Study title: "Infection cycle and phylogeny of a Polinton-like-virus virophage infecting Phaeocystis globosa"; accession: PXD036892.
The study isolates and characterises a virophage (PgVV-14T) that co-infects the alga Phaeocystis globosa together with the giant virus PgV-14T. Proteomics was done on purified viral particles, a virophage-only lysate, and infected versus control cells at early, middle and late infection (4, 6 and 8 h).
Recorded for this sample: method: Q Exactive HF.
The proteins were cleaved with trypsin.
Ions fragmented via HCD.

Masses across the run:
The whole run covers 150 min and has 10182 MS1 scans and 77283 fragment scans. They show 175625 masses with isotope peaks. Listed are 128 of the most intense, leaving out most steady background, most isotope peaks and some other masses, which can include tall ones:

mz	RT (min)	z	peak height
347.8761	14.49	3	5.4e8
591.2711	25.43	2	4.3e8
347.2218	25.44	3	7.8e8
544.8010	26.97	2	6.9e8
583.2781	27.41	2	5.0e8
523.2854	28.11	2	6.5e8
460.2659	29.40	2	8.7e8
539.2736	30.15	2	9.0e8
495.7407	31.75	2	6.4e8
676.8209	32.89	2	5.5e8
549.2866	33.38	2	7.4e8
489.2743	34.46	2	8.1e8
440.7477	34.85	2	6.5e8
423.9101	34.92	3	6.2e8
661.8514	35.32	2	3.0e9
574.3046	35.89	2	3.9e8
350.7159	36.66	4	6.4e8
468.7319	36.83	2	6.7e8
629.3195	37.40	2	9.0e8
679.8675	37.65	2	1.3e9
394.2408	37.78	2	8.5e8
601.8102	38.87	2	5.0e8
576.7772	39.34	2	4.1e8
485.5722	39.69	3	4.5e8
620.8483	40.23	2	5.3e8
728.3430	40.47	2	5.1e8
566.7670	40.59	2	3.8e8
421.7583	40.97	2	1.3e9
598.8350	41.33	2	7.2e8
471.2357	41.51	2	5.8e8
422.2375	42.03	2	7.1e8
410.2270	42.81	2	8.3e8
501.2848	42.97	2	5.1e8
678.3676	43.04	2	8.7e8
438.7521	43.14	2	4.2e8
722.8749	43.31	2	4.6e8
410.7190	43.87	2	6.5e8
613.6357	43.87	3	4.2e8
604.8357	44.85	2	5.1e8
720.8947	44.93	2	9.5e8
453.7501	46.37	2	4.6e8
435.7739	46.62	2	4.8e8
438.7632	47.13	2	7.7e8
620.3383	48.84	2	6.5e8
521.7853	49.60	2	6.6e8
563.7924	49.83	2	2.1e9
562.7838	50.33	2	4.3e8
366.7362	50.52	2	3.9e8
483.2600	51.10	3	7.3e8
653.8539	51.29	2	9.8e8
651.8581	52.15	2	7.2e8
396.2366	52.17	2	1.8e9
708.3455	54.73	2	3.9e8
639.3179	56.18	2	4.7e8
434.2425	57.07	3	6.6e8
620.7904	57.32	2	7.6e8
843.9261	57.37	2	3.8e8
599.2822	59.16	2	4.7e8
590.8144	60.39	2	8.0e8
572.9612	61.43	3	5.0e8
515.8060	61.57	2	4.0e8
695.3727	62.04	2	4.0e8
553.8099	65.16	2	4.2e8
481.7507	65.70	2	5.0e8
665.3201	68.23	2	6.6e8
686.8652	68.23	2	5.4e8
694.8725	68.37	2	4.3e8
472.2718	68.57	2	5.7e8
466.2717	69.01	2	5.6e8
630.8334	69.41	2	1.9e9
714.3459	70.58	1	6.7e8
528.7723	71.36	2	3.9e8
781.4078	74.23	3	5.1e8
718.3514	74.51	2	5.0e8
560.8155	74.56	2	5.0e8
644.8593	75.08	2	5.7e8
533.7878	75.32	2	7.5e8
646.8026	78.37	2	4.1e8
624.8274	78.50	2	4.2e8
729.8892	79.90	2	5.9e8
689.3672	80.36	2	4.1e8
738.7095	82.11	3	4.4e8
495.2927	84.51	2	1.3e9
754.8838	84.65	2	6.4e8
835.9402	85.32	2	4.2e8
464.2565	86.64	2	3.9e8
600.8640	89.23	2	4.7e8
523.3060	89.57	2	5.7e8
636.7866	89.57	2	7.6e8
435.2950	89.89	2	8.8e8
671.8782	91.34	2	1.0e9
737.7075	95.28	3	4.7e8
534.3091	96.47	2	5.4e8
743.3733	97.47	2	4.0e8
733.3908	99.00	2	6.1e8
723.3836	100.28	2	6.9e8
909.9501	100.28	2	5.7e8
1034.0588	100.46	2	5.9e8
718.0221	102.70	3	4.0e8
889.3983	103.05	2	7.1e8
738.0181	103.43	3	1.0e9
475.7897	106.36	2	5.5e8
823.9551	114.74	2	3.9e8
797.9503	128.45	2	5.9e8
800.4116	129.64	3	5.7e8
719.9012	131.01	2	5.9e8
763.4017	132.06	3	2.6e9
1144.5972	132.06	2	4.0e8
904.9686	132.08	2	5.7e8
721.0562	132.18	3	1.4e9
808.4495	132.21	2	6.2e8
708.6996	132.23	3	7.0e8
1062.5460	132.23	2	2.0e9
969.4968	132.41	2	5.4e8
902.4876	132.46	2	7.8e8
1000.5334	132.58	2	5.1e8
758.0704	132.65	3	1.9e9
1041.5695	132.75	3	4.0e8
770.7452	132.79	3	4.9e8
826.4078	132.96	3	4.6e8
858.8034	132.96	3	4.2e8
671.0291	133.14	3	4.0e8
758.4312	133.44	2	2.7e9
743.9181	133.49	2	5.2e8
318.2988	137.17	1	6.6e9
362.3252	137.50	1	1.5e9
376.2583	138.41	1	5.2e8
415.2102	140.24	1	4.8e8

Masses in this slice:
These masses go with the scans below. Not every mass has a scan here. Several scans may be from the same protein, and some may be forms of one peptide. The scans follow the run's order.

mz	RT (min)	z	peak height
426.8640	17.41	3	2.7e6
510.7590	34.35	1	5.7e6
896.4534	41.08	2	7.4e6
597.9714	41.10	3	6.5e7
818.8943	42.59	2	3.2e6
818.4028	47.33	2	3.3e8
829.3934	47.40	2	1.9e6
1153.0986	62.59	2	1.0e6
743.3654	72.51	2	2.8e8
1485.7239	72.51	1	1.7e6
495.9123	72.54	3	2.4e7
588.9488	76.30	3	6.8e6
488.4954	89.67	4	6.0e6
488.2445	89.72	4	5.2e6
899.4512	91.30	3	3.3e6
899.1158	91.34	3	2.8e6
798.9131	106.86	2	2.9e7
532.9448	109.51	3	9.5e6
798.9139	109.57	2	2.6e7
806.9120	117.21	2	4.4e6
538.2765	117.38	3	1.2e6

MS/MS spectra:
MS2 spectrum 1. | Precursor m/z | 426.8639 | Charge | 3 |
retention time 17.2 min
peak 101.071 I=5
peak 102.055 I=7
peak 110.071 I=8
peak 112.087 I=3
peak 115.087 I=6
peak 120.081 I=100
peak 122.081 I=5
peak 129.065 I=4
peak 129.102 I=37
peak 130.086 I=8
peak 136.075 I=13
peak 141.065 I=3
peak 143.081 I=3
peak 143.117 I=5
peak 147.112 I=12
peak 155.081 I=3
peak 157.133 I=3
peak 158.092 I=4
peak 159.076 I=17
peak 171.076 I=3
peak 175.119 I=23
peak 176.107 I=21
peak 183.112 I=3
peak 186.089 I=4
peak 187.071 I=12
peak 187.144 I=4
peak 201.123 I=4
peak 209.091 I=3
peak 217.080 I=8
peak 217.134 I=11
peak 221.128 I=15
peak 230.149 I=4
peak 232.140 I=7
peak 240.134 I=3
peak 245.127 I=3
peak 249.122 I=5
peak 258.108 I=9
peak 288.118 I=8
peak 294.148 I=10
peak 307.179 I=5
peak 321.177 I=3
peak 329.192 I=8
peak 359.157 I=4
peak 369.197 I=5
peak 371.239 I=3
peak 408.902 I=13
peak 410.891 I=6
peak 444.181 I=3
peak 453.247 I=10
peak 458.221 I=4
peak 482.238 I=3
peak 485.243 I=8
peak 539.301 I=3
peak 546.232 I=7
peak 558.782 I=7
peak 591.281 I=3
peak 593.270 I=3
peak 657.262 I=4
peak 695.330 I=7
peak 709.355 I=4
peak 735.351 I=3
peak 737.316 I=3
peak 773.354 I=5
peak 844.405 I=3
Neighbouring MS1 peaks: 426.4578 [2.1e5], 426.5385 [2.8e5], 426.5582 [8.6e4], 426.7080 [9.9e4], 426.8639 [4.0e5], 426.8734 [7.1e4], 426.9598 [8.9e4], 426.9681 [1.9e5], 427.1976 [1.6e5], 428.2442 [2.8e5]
Proposed peptide: FTDAAVQHDM(ox)K, 0.99
From: Uncharacterized protein (PANT1444_LOCUS8548, A0A7S0EII7, Phaeocystis antarctica)
Annotation:
147.11 y1
294.15 y2
546.23 y4
773.35 y6
844.41 y7
458.22 y8^2
249.12 b2
129.10 y1-H2O
130.09 y1-NH3
230.15 y2-CH4SO
482.24 y4-CH4SO
657.26 y5-NH3
221.13 a2
258.11 DAA internal
288.12 TDA internal
359.16 TDAA internal
101.07 imm Q
110.07 imm H
120.08 imm F

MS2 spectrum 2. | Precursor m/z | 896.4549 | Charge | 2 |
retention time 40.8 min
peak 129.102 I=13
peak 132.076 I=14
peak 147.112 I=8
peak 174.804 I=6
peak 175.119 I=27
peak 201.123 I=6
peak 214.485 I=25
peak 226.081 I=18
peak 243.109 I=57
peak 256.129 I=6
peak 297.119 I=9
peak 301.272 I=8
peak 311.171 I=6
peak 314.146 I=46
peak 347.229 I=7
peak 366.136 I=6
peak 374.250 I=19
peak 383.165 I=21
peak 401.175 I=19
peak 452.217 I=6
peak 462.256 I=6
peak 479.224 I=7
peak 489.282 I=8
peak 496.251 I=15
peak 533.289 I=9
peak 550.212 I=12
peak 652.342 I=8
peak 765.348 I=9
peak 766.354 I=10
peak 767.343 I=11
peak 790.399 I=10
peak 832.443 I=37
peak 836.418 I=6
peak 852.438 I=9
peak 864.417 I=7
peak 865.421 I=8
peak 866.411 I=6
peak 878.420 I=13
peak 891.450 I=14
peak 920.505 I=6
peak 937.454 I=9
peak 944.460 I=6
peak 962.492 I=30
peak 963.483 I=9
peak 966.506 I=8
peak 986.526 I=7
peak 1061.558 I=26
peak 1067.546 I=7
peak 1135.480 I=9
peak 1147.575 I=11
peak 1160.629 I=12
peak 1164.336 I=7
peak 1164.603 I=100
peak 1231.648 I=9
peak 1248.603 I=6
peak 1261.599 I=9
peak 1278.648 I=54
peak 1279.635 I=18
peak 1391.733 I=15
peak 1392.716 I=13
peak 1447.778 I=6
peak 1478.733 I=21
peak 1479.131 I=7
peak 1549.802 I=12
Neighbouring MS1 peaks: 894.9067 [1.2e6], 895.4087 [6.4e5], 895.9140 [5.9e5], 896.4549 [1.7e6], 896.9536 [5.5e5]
Proposed peptide: NQASLNPTNTVYDAKR, 0.99
From: Uncharacterized protein (PANT1444_LOCUS8548, A0A7S0EII7, Phaeocystis antarctica)
Annotation:
175.12 y1
374.25 y3
489.28 y4
652.34 y5
966.51 y8
1067.55 y9
1164.60 y10
1278.65 y11
1391.73 y12
1549.80 y14
243.11 b2
314.15 b3
401.18 b4
1147.58 y10-NH3
1261.60 y11-NH3
226.08 b2-NH3
297.12 b3-NH3
383.17 b4-H2O
496.25 b5-H2O
201.12 SL internal

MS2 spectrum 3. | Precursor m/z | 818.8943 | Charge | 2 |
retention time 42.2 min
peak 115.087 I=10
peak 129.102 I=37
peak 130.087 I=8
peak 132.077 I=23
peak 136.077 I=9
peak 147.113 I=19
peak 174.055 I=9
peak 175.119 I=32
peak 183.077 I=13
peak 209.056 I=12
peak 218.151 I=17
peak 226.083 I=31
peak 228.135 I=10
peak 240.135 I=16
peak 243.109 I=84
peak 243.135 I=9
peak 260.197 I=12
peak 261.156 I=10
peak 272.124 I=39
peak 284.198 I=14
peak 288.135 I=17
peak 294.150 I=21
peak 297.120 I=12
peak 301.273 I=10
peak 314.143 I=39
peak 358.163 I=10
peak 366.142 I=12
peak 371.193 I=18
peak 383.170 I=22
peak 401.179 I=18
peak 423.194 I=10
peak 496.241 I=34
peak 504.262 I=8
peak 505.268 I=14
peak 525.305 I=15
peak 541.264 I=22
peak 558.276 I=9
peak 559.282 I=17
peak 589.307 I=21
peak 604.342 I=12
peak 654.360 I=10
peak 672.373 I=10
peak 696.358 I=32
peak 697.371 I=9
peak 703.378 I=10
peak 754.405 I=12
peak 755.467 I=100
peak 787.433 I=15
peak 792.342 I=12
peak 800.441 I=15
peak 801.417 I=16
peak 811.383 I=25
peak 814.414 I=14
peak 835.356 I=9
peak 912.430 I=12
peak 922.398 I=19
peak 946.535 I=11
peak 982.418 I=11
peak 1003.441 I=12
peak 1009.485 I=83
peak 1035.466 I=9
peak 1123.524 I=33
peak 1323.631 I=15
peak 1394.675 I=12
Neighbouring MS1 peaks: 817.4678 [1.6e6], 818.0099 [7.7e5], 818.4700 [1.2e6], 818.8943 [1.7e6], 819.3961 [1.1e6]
Compared with scan 2, this peptide measures about 155.12 Da lighter. Recurring here: that scan's b2, b3 and b4. Moved by the same mass: that scan's y8 to 811.38 (y7 here), y9 to 912.43 (y8 here), y10 to 1009.49 (y9 here), y11 to 1123.52 (y10 here), y14 to 1394.68 (y13 here).
Proposed peptide: NQASLNPTN(deam)TVYDAK, 0.99
From: Uncharacterized protein (PANT1444_LOCUS8548, A0A7S0EII7, Phaeocystis antarctica)
Annotation:
147.11 y1
218.15 y2
496.24 y4
696.36 y6
811.38 y7
912.43 y8
1009.49 y9
1123.52 y10
1323.63 y12
1394.68 y13
243.11 b2
314.14 b3
401.18 b4
129.10 y1-H2O
130.09 y1-NH3
226.08 b2-NH3
297.12 b3-NH3
383.17 b4-H2O
228.14 LN internal
136.08 imm Y

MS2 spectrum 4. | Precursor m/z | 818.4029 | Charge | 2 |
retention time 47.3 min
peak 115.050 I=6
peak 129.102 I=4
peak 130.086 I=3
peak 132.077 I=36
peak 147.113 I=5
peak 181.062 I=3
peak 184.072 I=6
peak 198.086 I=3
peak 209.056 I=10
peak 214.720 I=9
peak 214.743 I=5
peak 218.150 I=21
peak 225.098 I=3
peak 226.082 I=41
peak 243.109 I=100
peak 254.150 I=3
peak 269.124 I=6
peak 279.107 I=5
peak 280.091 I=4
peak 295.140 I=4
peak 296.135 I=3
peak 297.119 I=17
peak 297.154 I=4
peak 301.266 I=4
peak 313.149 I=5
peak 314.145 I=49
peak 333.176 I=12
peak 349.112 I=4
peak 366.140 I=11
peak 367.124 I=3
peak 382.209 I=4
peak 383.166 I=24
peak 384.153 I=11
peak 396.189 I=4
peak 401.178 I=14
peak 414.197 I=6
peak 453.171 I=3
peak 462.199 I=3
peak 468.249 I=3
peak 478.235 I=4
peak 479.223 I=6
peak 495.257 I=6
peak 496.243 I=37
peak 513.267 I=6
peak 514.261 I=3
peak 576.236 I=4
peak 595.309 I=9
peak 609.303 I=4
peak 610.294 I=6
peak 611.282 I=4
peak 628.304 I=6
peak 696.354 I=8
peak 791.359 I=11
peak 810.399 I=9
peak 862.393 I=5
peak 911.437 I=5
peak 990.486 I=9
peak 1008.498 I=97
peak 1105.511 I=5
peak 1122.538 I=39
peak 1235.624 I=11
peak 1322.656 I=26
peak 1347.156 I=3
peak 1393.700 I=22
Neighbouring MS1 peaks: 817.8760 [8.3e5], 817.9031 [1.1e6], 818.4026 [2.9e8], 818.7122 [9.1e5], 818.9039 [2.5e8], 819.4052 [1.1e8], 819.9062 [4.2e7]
Relative to scan 3, this peptide measures about 0.98 Da lighter. Recurring here: that scan's b2, b3, b4, y1, y2, y4 and y6. Shifted by that mass: scan 3's y7 to 810.40, y8 to 911.44, y9 to 1008.50, y10 to 1122.54, y12 to 1322.66.
Proposed peptide: NQASLNPTNTVYDAK, 0.99
From: Uncharacterized protein (PANT1444_LOCUS8548, A0A7S0EII7, Phaeocystis antarctica)
Annotation:
147.11 y1
218.15 y2
333.18 y3
496.24 y4
595.31 y5
696.35 y6
810.40 y7
911.44 y8
1008.50 y9
1122.54 y10
1235.62 y11
1322.66 y12
1393.70 y13
243.11 b2
314.15 b3
401.18 b4
514.26 b5
628.30 b6
129.10 y1-H2O
130.09 y1-NH3
990.49 y9-H2O
1105.51 y10-NH3
225.10 b2-H2O
226.08 b2-NH3
296.14 b3-H2O
297.12 b3-NH3
383.17 b4-H2O
384.15 b4-NH3
610.29 b6-H2O
611.28 b6-NH3
295.14 NPT-H2O internal
313.15 NPT internal
414.20 PTNT internal
513.27 PTNTV internal

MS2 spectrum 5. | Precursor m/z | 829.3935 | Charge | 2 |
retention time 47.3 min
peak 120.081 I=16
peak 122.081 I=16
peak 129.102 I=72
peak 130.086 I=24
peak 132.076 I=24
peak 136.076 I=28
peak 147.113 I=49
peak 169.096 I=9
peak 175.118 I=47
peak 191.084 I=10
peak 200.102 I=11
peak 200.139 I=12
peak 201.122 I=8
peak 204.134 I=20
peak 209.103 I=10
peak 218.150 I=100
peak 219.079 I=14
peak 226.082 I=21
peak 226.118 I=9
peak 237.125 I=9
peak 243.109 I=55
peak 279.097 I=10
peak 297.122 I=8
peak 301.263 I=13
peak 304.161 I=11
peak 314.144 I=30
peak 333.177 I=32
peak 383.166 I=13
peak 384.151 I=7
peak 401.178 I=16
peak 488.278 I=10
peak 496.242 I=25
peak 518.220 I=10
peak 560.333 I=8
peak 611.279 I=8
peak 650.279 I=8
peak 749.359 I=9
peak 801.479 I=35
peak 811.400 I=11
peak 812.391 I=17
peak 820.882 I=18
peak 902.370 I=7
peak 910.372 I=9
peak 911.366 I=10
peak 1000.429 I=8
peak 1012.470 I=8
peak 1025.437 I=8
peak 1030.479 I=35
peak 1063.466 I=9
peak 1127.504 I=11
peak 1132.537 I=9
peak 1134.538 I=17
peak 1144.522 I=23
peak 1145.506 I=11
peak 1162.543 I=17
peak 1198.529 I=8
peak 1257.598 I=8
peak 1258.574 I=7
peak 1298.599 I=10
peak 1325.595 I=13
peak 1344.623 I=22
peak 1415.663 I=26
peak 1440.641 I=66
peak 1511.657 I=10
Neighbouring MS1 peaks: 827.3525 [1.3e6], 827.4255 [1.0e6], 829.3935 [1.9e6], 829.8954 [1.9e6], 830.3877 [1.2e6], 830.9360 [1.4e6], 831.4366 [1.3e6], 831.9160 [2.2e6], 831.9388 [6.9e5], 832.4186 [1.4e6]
Proposed peptide: unassigned

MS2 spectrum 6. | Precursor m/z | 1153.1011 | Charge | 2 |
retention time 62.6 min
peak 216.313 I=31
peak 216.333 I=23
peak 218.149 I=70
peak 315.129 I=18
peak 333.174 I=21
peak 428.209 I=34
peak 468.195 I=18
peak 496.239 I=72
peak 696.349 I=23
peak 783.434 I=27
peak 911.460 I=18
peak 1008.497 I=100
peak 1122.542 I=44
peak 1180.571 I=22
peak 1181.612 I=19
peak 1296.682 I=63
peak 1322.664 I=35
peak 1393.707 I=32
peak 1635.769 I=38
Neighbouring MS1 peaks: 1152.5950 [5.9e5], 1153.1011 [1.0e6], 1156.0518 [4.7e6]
Proposed peptide: LIGDAAKNQASLNPTNTVYDAK selected as M+1, 0.99
From: Uncharacterized protein (PANT1444_LOCUS8548, A0A7S0EII7, Phaeocystis antarctica)
Annotation:
218.15 y2
333.17 y3
496.24 y4
696.35 y6
911.46 y8
1008.50 y9
1122.54 y10
1322.66 y12
1393.71 y13
1635.77 y15
783.43 b8
1296.68 b13
315.13 GDAA internal

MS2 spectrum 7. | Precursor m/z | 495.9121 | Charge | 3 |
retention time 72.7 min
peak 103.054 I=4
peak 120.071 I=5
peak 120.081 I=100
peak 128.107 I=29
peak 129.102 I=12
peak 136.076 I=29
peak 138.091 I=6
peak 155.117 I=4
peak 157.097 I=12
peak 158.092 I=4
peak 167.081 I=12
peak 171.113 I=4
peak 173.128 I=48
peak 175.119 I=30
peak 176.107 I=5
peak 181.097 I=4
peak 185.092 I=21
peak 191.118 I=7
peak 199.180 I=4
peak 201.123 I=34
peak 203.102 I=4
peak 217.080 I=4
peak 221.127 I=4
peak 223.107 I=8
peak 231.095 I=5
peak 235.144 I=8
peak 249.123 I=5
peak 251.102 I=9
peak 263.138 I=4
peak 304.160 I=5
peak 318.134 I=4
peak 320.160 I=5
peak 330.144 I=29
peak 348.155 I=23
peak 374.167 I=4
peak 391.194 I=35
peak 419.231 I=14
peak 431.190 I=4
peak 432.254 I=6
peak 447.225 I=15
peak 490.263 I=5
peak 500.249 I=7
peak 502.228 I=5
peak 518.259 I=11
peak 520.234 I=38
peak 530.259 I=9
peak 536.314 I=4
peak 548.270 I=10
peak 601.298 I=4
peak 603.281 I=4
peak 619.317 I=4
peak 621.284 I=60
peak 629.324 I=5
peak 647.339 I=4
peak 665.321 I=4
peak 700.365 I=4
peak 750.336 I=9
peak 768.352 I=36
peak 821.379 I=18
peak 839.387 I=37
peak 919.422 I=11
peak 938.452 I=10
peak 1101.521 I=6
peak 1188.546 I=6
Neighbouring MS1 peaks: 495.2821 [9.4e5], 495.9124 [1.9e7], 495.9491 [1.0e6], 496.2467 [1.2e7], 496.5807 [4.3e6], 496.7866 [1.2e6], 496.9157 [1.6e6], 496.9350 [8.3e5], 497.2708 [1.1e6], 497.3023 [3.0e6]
Proposed peptide: VTPSYVAFTESER, 0.99
From: Uncharacterized protein (PANT1444_LOCUS8548, A0A7S0EII7, Phaeocystis antarctica)
Annotation:
175.12 y1
304.16 y2
391.19 y3
520.23 y4
621.28 y5
768.35 y6
839.39 y7
938.45 y8
1101.52 y9
1188.55 y10
201.12 b2
548.27 b5
647.34 b6
158.09 y1-NH3
374.17 y3-NH3
502.23 y4-H2O
750.34 y6-H2O
821.38 y7-H2O
530.26 b5-H2O
629.32 b6-H2O
700.37 b7-H2O
173.13 a2
157.10 PS-CO internal
167.08 PS-H2O internal
171.11 VA internal
185.09 PS internal
203.10 TE-CO internal
217.08 ES internal
221.13 FT-CO internal
223.11 SY-CO internal
231.10 TE internal
235.14 YV-CO internal
249.12 FT internal
251.10 SY internal
263.14 YV internal
320.16 AFT internal
330.14 PSY-H2O internal
348.16 PSY internal
419.23 VAFT internal
447.23 PSYV internal
518.26 PSYVA internal
120.08 imm F
136.08 imm Y

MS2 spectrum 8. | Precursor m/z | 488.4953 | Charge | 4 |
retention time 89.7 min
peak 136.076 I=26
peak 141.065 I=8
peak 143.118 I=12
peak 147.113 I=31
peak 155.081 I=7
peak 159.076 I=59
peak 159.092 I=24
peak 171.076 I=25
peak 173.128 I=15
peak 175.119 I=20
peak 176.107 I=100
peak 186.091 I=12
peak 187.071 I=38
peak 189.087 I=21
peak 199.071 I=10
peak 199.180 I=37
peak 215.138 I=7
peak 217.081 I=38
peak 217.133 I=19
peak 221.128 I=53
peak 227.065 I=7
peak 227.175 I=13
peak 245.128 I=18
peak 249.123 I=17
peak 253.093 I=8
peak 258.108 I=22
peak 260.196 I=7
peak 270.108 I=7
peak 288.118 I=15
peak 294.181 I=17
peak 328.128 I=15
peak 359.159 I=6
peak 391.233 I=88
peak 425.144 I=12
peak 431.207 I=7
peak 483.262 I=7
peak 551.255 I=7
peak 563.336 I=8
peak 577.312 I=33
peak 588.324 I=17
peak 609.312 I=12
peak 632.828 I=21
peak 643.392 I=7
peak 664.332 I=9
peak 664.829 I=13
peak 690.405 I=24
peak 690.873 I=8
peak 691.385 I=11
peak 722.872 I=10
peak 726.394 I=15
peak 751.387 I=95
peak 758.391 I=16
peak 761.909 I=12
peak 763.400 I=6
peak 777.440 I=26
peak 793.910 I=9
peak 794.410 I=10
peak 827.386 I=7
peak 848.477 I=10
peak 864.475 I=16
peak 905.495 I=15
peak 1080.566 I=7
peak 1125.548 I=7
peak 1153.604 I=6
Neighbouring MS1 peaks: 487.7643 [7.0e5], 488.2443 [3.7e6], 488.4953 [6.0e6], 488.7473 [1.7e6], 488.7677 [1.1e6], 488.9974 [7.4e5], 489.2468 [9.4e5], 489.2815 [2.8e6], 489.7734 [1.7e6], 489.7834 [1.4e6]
Proposed peptide: FTDAAVQHDM(ox)KLWPFK selected as M+1, 0.98
From: Uncharacterized protein (PANT1444_LOCUS8548, A0A7S0EII7, Phaeocystis antarctica)
Annotation:
147.11 y1
294.18 y2
391.23 y3
577.31 y4
483.26 y7^2
609.31 y9^2
722.87 y11^2
758.39 y12^2
793.91 y13^2
249.12 b2
664.33 y10-H2O^2
664.83 y10-NH3^2
690.87 y11-CH4SO^2
726.39 y12-CH4SO^2
761.91 y13-CH4SO^2
221.13 a2
258.11 DAA internal
270.11 TDA-H2O internal
288.12 TDA internal
431.21 WPF internal
159.09 imm W
794.41 y13^2+i

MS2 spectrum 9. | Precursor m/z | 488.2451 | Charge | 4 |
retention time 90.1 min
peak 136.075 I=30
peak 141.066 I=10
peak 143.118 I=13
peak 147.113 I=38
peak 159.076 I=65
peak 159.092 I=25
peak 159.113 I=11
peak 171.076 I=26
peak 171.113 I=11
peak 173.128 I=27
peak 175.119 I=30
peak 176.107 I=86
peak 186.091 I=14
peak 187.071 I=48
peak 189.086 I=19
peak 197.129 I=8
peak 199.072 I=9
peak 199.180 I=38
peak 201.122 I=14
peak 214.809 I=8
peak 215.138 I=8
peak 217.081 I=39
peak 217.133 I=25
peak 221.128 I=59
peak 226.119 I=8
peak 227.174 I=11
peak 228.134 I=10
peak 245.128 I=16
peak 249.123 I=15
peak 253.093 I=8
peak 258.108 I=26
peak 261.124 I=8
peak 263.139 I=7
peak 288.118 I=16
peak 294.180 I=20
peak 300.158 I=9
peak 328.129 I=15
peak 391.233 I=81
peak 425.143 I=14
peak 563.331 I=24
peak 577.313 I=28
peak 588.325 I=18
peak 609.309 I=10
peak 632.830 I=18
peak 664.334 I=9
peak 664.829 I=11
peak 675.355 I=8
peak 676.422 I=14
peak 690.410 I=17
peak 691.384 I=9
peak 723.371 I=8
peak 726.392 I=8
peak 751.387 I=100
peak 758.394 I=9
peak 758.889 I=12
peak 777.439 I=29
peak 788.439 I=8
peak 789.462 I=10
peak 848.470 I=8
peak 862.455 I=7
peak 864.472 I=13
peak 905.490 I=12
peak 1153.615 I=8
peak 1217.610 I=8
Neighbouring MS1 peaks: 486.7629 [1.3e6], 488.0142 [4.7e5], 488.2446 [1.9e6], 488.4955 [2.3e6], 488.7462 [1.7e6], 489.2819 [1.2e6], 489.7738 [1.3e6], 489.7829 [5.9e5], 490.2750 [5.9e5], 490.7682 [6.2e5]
Against scan 1, this peptide measures about 671.38 Da heavier. Recurring here: scan 1's b2 and y1. Shifted by that mass: that scan's y4 to 1217.61 (y9 here).
Proposed peptide: FTDAAVQHDM(ox)KLWPFK, 0.99
From: Uncharacterized protein (PANT1444_LOCUS8548, A0A7S0EII7, Phaeocystis antarctica)
Annotation:
147.11 y1
294.18 y2
391.23 y3
577.31 y4
1217.61 y9
609.31 y9^2
758.39 y12^2
249.12 b2
1153.62 y9-CH4SO
664.33 y10-H2O^2
664.83 y10-NH3^2
726.39 y12-CH4SO^2
221.13 a2
258.11 DAA internal
288.12 TDA internal
159.09 imm W
758.89 y12^2+i

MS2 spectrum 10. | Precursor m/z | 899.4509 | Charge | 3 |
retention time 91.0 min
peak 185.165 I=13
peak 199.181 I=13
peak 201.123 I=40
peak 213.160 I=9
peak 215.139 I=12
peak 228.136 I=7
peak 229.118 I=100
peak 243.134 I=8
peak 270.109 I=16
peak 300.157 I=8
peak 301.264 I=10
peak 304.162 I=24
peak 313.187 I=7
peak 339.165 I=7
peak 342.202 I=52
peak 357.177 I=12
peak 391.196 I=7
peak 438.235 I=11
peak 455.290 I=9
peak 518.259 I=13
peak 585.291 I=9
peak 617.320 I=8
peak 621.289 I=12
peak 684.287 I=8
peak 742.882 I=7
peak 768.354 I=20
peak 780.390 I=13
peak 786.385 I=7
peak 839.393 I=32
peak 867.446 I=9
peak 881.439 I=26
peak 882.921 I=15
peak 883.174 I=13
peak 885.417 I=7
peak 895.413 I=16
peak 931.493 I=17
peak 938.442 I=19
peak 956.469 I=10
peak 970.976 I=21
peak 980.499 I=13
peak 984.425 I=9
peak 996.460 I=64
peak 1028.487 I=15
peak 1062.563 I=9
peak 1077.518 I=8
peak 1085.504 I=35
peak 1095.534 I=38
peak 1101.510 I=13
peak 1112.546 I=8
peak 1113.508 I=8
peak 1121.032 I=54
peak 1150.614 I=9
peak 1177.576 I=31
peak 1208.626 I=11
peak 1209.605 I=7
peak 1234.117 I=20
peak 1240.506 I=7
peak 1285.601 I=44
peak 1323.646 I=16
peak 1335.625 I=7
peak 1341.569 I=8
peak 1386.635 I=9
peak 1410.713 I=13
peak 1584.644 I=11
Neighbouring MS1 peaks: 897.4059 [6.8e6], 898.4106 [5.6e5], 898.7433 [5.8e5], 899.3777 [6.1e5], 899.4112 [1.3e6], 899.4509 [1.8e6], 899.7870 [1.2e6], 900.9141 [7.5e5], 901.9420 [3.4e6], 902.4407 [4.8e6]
Proposed peptide: VEIIANDQGNRVTPSYVAFTESER selected as M+1, 0.99
From: Uncharacterized protein (PANT1444_LOCUS8548, A0A7S0EII7, Phaeocystis antarctica)
Annotation:
304.16 y2
391.20 y3
621.29 y5
768.35 y6
839.39 y7
938.44 y8
1101.51 y9
1285.60 y11
1386.64 y12
970.98 y17^2
1028.49 y18^2
1085.50 y19^2
1121.03 y20^2
1177.58 y21^2
1234.12 y22^2
229.12 b2
342.20 b3
455.29 b4
1410.71 b13
201.12 a2
215.14 EI-CO internal
243.13 EI internal
518.26 PSYVA internal

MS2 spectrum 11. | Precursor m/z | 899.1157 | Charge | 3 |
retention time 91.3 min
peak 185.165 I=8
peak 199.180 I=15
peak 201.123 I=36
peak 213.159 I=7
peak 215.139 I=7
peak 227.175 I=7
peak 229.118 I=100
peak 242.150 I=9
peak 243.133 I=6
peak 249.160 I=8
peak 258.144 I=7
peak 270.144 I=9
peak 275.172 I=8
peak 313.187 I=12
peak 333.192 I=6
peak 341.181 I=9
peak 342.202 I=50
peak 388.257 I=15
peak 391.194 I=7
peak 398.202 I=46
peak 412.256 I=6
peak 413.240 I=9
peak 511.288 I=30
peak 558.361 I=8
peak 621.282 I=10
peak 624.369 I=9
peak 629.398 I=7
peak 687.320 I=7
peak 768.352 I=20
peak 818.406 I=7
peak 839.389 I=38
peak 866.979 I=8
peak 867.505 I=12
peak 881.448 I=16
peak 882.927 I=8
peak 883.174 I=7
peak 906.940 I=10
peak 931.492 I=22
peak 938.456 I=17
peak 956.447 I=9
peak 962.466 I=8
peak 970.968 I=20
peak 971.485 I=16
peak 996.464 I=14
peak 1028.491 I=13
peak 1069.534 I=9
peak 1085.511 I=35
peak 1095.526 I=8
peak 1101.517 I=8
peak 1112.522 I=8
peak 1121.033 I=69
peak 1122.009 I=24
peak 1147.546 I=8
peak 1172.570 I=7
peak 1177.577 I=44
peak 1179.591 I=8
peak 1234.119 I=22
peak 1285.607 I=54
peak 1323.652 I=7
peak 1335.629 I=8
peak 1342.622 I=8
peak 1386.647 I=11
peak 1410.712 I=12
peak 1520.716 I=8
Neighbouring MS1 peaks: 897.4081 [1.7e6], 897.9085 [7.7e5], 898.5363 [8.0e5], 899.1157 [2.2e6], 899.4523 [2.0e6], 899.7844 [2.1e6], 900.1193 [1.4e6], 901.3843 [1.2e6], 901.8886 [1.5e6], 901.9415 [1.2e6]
Against scan 7, this peptide measures about 1209.61 Da heavier. The peaks in common include that scan's y3, y5, y6, y7, y8 and y9.
Proposed peptide: VEIIANDQGNRVTPSYVAFTESER, 0.99
From: Uncharacterized protein (PANT1444_LOCUS8548, A0A7S0EII7, Phaeocystis antarctica)
Annotation:
391.19 y3
621.28 y5
768.35 y6
839.39 y7
938.46 y8
1101.52 y9
1285.61 y11
1386.65 y12
906.94 y16^2
970.97 y17^2
1028.49 y18^2
1085.51 y19^2
1121.03 y20^2
1177.58 y21^2
1234.12 y22^2
229.12 b2
342.20 b3
962.47 y17-NH3^2
1112.52 y20-NH3^2
201.12 a2
199.18 II-CO internal
215.14 EI-CO internal
227.18 II internal
243.13 EI internal
412.26 IIAN internal

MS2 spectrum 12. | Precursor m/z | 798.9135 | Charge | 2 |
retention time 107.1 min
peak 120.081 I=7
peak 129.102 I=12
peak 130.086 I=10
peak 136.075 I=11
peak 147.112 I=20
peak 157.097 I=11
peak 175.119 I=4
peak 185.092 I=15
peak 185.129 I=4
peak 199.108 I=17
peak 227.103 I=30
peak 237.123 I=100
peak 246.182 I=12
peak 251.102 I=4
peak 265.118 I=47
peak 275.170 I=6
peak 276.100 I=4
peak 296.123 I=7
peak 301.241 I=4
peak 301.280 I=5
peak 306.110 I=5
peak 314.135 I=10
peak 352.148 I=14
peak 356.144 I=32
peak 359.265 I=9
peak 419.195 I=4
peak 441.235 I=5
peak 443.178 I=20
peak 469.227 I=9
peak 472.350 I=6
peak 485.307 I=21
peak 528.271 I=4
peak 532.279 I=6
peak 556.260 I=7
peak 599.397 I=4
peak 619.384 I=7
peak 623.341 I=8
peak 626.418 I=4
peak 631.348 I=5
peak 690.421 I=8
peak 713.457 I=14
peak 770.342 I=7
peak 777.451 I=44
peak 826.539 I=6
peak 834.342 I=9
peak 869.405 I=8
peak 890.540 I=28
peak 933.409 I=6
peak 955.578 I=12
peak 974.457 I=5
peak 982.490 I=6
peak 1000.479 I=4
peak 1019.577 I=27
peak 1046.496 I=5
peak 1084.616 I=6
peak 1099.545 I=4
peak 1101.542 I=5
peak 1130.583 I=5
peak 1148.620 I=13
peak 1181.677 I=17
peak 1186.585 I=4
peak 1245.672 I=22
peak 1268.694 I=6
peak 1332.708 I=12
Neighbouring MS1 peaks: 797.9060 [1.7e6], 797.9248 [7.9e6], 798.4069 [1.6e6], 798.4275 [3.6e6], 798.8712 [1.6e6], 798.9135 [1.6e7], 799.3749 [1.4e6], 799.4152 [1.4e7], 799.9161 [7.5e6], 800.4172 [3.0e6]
Proposed peptide: TYSPEEISAM(ox)ILVK, 0.99
From: Uncharacterized protein (PANT1444_LOCUS8548, A0A7S0EII7, Phaeocystis antarctica)
Annotation:
147.11 y1
246.18 y2
359.27 y3
472.35 y4
619.38 y5
690.42 y6
777.45 y7
890.54 y8
1019.58 y9
1148.62 y10
1245.67 y11
623.34 y11^2
1332.71 y12
265.12 b2
352.15 b3
129.10 y1-H2O
130.09 y1-NH3
713.46 y7-CH4SO
826.54 y8-CH4SO
955.58 y9-CH4SO
1084.62 y10-CH4SO
1181.68 y11-CH4SO
237.12 a2
157.10 SP-CO internal
185.09 SP internal
199.11 PE-CO internal
227.10 PE internal
251.10 YS internal
296.12 SPE-H2O internal
306.11 SAM(ox) internal
314.14 SPE internal
356.14 PEE internal
419.20 ISAM(ox) internal
443.18 SPEE internal
469.23 PEEI internal
556.26 PEEIS internal
136.08 imm Y

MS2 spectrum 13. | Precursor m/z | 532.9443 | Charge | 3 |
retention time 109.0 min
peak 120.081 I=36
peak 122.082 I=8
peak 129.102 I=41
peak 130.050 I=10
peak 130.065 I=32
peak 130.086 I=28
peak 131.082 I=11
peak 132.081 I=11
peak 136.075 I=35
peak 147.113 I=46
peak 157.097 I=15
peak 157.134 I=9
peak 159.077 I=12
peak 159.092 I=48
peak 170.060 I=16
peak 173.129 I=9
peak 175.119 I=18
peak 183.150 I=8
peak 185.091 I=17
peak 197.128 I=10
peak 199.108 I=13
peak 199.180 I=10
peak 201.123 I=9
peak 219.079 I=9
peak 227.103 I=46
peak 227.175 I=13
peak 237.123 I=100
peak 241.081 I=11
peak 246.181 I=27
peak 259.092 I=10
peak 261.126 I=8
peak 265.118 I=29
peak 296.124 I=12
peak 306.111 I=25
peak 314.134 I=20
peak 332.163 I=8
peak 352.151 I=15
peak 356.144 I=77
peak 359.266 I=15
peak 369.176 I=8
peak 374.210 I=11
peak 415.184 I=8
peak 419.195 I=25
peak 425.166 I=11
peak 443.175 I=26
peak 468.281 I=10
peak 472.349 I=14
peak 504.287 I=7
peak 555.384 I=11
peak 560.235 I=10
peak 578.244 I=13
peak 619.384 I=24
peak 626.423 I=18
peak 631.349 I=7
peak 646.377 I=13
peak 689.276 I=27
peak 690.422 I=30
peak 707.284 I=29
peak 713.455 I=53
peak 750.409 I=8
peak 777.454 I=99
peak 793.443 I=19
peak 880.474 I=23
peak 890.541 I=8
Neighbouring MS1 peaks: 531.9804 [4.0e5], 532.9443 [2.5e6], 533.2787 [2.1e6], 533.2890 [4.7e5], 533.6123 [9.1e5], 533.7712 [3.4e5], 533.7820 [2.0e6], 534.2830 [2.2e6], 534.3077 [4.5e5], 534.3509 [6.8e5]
The same neutral mass as scan 12, in a different charge state, but 2 min later. The peaks in common include that scan's y1, y2, y3, y4, y5, y6, y7 and y8.
Proposed peptide: TYSPEEISAM(ox)ILVK, 0.99
From: Uncharacterized protein (PANT1444_LOCUS8548, A0A7S0EII7, Phaeocystis antarctica)
Annotation:
147.11 y1
246.18 y2
359.27 y3
472.35 y4
619.38 y5
690.42 y6
777.45 y7
890.54 y8
265.12 b2
352.15 b3
578.24 b5
707.28 b6
129.10 y1-H2O
130.09 y1-NH3
555.38 y5-CH4SO
626.42 y6-CH4SO
713.46 y7-CH4SO
560.24 b5-H2O
689.28 b6-H2O
237.12 a2
296.12 SPE-H2O internal
306.11 SAM(ox) internal
314.13 SPE internal
332.16 AM(ox)I internal
356.14 PEE internal
374.21 M(ox)IL internal
419.20 ISAM(ox) internal
443.18 SPEE internal
136.08 imm Y

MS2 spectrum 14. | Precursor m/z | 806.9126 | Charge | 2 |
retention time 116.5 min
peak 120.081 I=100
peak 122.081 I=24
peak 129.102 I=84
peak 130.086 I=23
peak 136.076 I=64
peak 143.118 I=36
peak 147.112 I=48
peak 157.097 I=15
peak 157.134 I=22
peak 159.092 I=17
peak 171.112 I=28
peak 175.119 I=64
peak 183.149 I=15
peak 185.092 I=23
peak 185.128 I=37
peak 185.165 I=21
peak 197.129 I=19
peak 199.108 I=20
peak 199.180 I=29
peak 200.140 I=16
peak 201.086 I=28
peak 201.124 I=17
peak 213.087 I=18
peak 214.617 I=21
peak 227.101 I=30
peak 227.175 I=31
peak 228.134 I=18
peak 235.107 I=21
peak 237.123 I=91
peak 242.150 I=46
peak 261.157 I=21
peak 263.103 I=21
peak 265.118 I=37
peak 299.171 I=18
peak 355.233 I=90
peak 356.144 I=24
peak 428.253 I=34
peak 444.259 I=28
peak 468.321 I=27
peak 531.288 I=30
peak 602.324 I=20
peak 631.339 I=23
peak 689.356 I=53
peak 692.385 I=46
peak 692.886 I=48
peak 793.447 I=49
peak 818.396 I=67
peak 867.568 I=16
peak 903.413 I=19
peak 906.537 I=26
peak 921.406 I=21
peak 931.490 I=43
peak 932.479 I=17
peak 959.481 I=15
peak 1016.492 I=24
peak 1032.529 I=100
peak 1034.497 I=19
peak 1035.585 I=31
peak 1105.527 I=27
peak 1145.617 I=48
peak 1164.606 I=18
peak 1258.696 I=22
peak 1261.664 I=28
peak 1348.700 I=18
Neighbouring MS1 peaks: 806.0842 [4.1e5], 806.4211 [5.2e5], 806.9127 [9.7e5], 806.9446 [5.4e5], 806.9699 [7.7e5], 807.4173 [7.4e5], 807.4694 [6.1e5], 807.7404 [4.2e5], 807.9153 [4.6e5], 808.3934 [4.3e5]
Relative to scan 12, the neutral mass is about 16.00 Da heavier. Shared peaks include that scan's b2 and y1. Shifted by that mass: that scan's y7 to 793.45, y8 to 906.54, y9 to 1035.59, y10 to 1164.61, y11 to 1261.66.
Proposed peptide: TYSPEEISAM(diox)ILVK, 0.85
From: Uncharacterized protein (PANT1444_LOCUS8548, A0A7S0EII7, Phaeocystis antarctica)
Annotation:
147.11 y1
793.45 y7
906.54 y8
1035.59 y9
1164.61 y10
1261.66 y11
631.34 y11^2
1348.70 y12
265.12 b2
129.10 y1-H2O
130.09 y1-NH3
237.12 a2
356.14 PEE internal
136.08 imm Y

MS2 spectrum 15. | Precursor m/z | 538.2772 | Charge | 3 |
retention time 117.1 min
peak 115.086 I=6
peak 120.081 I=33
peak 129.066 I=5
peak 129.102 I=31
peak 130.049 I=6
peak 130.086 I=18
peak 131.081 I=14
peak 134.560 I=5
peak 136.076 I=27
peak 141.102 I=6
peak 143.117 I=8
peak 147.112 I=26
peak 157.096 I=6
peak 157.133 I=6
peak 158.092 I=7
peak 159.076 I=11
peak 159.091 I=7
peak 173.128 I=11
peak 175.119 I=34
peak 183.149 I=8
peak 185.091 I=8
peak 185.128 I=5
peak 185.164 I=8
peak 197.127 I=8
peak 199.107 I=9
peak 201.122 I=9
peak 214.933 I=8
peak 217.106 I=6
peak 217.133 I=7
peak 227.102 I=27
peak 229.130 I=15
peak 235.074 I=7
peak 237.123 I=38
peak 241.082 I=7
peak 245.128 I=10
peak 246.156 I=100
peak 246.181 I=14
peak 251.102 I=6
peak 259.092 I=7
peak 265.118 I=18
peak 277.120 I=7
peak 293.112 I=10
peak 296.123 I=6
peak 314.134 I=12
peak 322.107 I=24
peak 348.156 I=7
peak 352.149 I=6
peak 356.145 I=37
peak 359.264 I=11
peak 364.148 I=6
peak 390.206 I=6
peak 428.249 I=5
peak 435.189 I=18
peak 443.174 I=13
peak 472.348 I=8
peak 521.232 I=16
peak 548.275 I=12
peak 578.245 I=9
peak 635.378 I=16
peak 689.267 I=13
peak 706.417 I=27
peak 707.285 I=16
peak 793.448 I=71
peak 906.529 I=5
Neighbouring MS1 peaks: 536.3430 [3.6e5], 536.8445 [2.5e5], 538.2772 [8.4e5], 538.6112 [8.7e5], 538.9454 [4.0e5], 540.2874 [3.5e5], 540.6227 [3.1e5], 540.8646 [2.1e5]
The same neutral mass as scan 14, at another charge. The peaks in common include that scan's b2, y1, y7 and y8.
Proposed peptide: TYSPEEISAM(diox)ILVK, 0.90
From: Uncharacterized protein (PANT1444_LOCUS8548, A0A7S0EII7, Phaeocystis antarctica)
Annotation:
147.11 y1
246.18 y2
359.26 y3
472.35 y4
635.38 y5
706.42 y6
793.45 y7
906.53 y8
265.12 b2
352.15 b3
578.25 b5
707.29 b6
129.10 y1-H2O
130.09 y1-NH3
237.12 a2
296.12 SPE-H2O internal
314.13 SPE internal
322.11 SAM(diox) internal
348.16 YSP internal
356.15 PEE internal
390.21 M(diox)IL internal
435.19 ISAM(diox) internal
443.17 SPEE internal
136.08 imm Y

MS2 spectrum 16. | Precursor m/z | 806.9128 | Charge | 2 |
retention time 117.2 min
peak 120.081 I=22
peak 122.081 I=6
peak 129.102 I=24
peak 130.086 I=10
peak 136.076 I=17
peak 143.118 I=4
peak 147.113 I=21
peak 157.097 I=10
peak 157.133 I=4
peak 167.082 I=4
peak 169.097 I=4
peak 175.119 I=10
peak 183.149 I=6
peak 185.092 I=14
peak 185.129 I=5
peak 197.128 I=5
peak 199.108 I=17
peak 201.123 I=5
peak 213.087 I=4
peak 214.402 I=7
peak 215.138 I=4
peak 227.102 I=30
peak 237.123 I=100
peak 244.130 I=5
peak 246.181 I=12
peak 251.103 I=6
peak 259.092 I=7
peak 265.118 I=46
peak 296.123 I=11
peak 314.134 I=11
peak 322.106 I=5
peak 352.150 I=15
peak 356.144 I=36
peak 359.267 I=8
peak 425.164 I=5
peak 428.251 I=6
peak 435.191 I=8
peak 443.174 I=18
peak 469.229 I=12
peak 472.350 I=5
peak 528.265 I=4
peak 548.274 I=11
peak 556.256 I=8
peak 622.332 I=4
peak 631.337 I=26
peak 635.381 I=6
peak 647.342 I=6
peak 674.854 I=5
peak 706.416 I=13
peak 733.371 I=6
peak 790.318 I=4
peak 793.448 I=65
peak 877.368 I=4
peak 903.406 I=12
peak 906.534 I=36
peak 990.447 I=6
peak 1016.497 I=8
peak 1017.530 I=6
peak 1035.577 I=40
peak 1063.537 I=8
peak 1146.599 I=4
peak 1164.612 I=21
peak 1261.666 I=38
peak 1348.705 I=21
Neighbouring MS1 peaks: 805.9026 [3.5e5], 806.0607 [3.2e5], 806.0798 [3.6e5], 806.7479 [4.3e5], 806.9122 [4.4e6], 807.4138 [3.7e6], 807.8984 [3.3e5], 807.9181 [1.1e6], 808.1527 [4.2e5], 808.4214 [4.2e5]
Same precursor as scan 14. Recurring here: that scan's y1, y7, y8, y9, y10, y11, y11^2 and y12.
Proposed peptide: TYSPEEISAM(diox)ILVK, 0.90
From: Uncharacterized protein (PANT1444_LOCUS8548, A0A7S0EII7, Phaeocystis antarctica)
Annotation:
147.11 y1
246.18 y2
359.27 y3
472.35 y4
635.38 y5
706.42 y6
793.45 y7
906.53 y8
1035.58 y9
1164.61 y10
1261.67 y11
631.34 y11^2
1348.71 y12
674.85 y12^2
265.12 b2
352.15 b3
129.10 y1-H2O
130.09 y1-NH3
1146.60 y10-H2O
622.33 y11-H2O^2
237.12 a2
157.10 SP-CO internal
167.08 SP-H2O internal
185.09 SP internal
199.11 PE-CO internal
201.12 IS internal
227.10 PE internal
251.10 YS internal
259.09 EE internal
296.12 SPE-H2O internal
314.13 SPE internal
322.11 SAM(diox) internal
356.14 PEE internal
435.19 ISAM(diox) internal
443.17 SPEE internal
469.23 PEEI internal
556.26 PEEIS internal
136.08 imm Y

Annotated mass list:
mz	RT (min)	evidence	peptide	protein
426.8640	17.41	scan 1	FTDAAVQHDM(ox)K	Uncharacterized protein (A0A7S0EII7)
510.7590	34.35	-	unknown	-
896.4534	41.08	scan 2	NQASLNPTNTVYDAKR	Uncharacterized protein (A0A7S0EII7)
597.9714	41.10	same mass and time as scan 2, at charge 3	NQASLNPTNTVYDAKR	Uncharacterized protein (A0A7S0EII7)
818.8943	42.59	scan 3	NQASLNPTN(deam)TVYDAK	Uncharacterized protein (A0A7S0EII7)
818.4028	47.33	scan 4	NQASLNPTNTVYDAK	Uncharacterized protein (A0A7S0EII7)
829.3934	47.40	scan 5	unknown	-
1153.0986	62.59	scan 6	LIGDAAKNQASLNPTNTVYDAK selected as M+1	Uncharacterized protein (A0A7S0EII7)
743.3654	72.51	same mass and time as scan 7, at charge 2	VTPSYVAFTESER	Uncharacterized protein (A0A7S0EII7)
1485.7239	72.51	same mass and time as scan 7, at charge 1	VTPSYVAFTESER	Uncharacterized protein (A0A7S0EII7)
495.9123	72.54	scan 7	VTPSYVAFTESER	Uncharacterized protein (A0A7S0EII7)
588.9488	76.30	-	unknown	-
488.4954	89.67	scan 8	FTDAAVQHDM(ox)KLWPFK selected as M+1	Uncharacterized protein (A0A7S0EII7)
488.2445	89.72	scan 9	FTDAAVQHDM(ox)KLWPFK	Uncharacterized protein (A0A7S0EII7)
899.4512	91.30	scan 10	VEIIANDQGNRVTPSYVAFTESER selected as M+1	Uncharacterized protein (A0A7S0EII7)
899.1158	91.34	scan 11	VEIIANDQGNRVTPSYVAFTESER	Uncharacterized protein (A0A7S0EII7)
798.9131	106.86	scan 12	TYSPEEISAM(ox)ILVK	Uncharacterized protein (A0A7S0EII7)
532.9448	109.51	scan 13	TYSPEEISAM(ox)ILVK	Uncharacterized protein (A0A7S0EII7)
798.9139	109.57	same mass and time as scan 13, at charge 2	TYSPEEISAM(ox)ILVK	Uncharacterized protein (A0A7S0EII7)
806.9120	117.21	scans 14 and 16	TYSPEEISAM(diox)ILVK	Uncharacterized protein (A0A7S0EII7)
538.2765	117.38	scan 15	TYSPEEISAM(diox)ILVK	Uncharacterized protein (A0A7S0EII7)

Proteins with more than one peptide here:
- Scans 1, 2, 3, 4, 6, 7, 8, 9, 10, 11, 12, 13, 14, 15 and 16: 8 peptides of Uncharacterized protein (PANT1444_LOCUS8548, A0A7S0EII7, Phaeocystis antarctica). These scans cover residues 67-113, 119-134 and 154-167 of its 678 residues.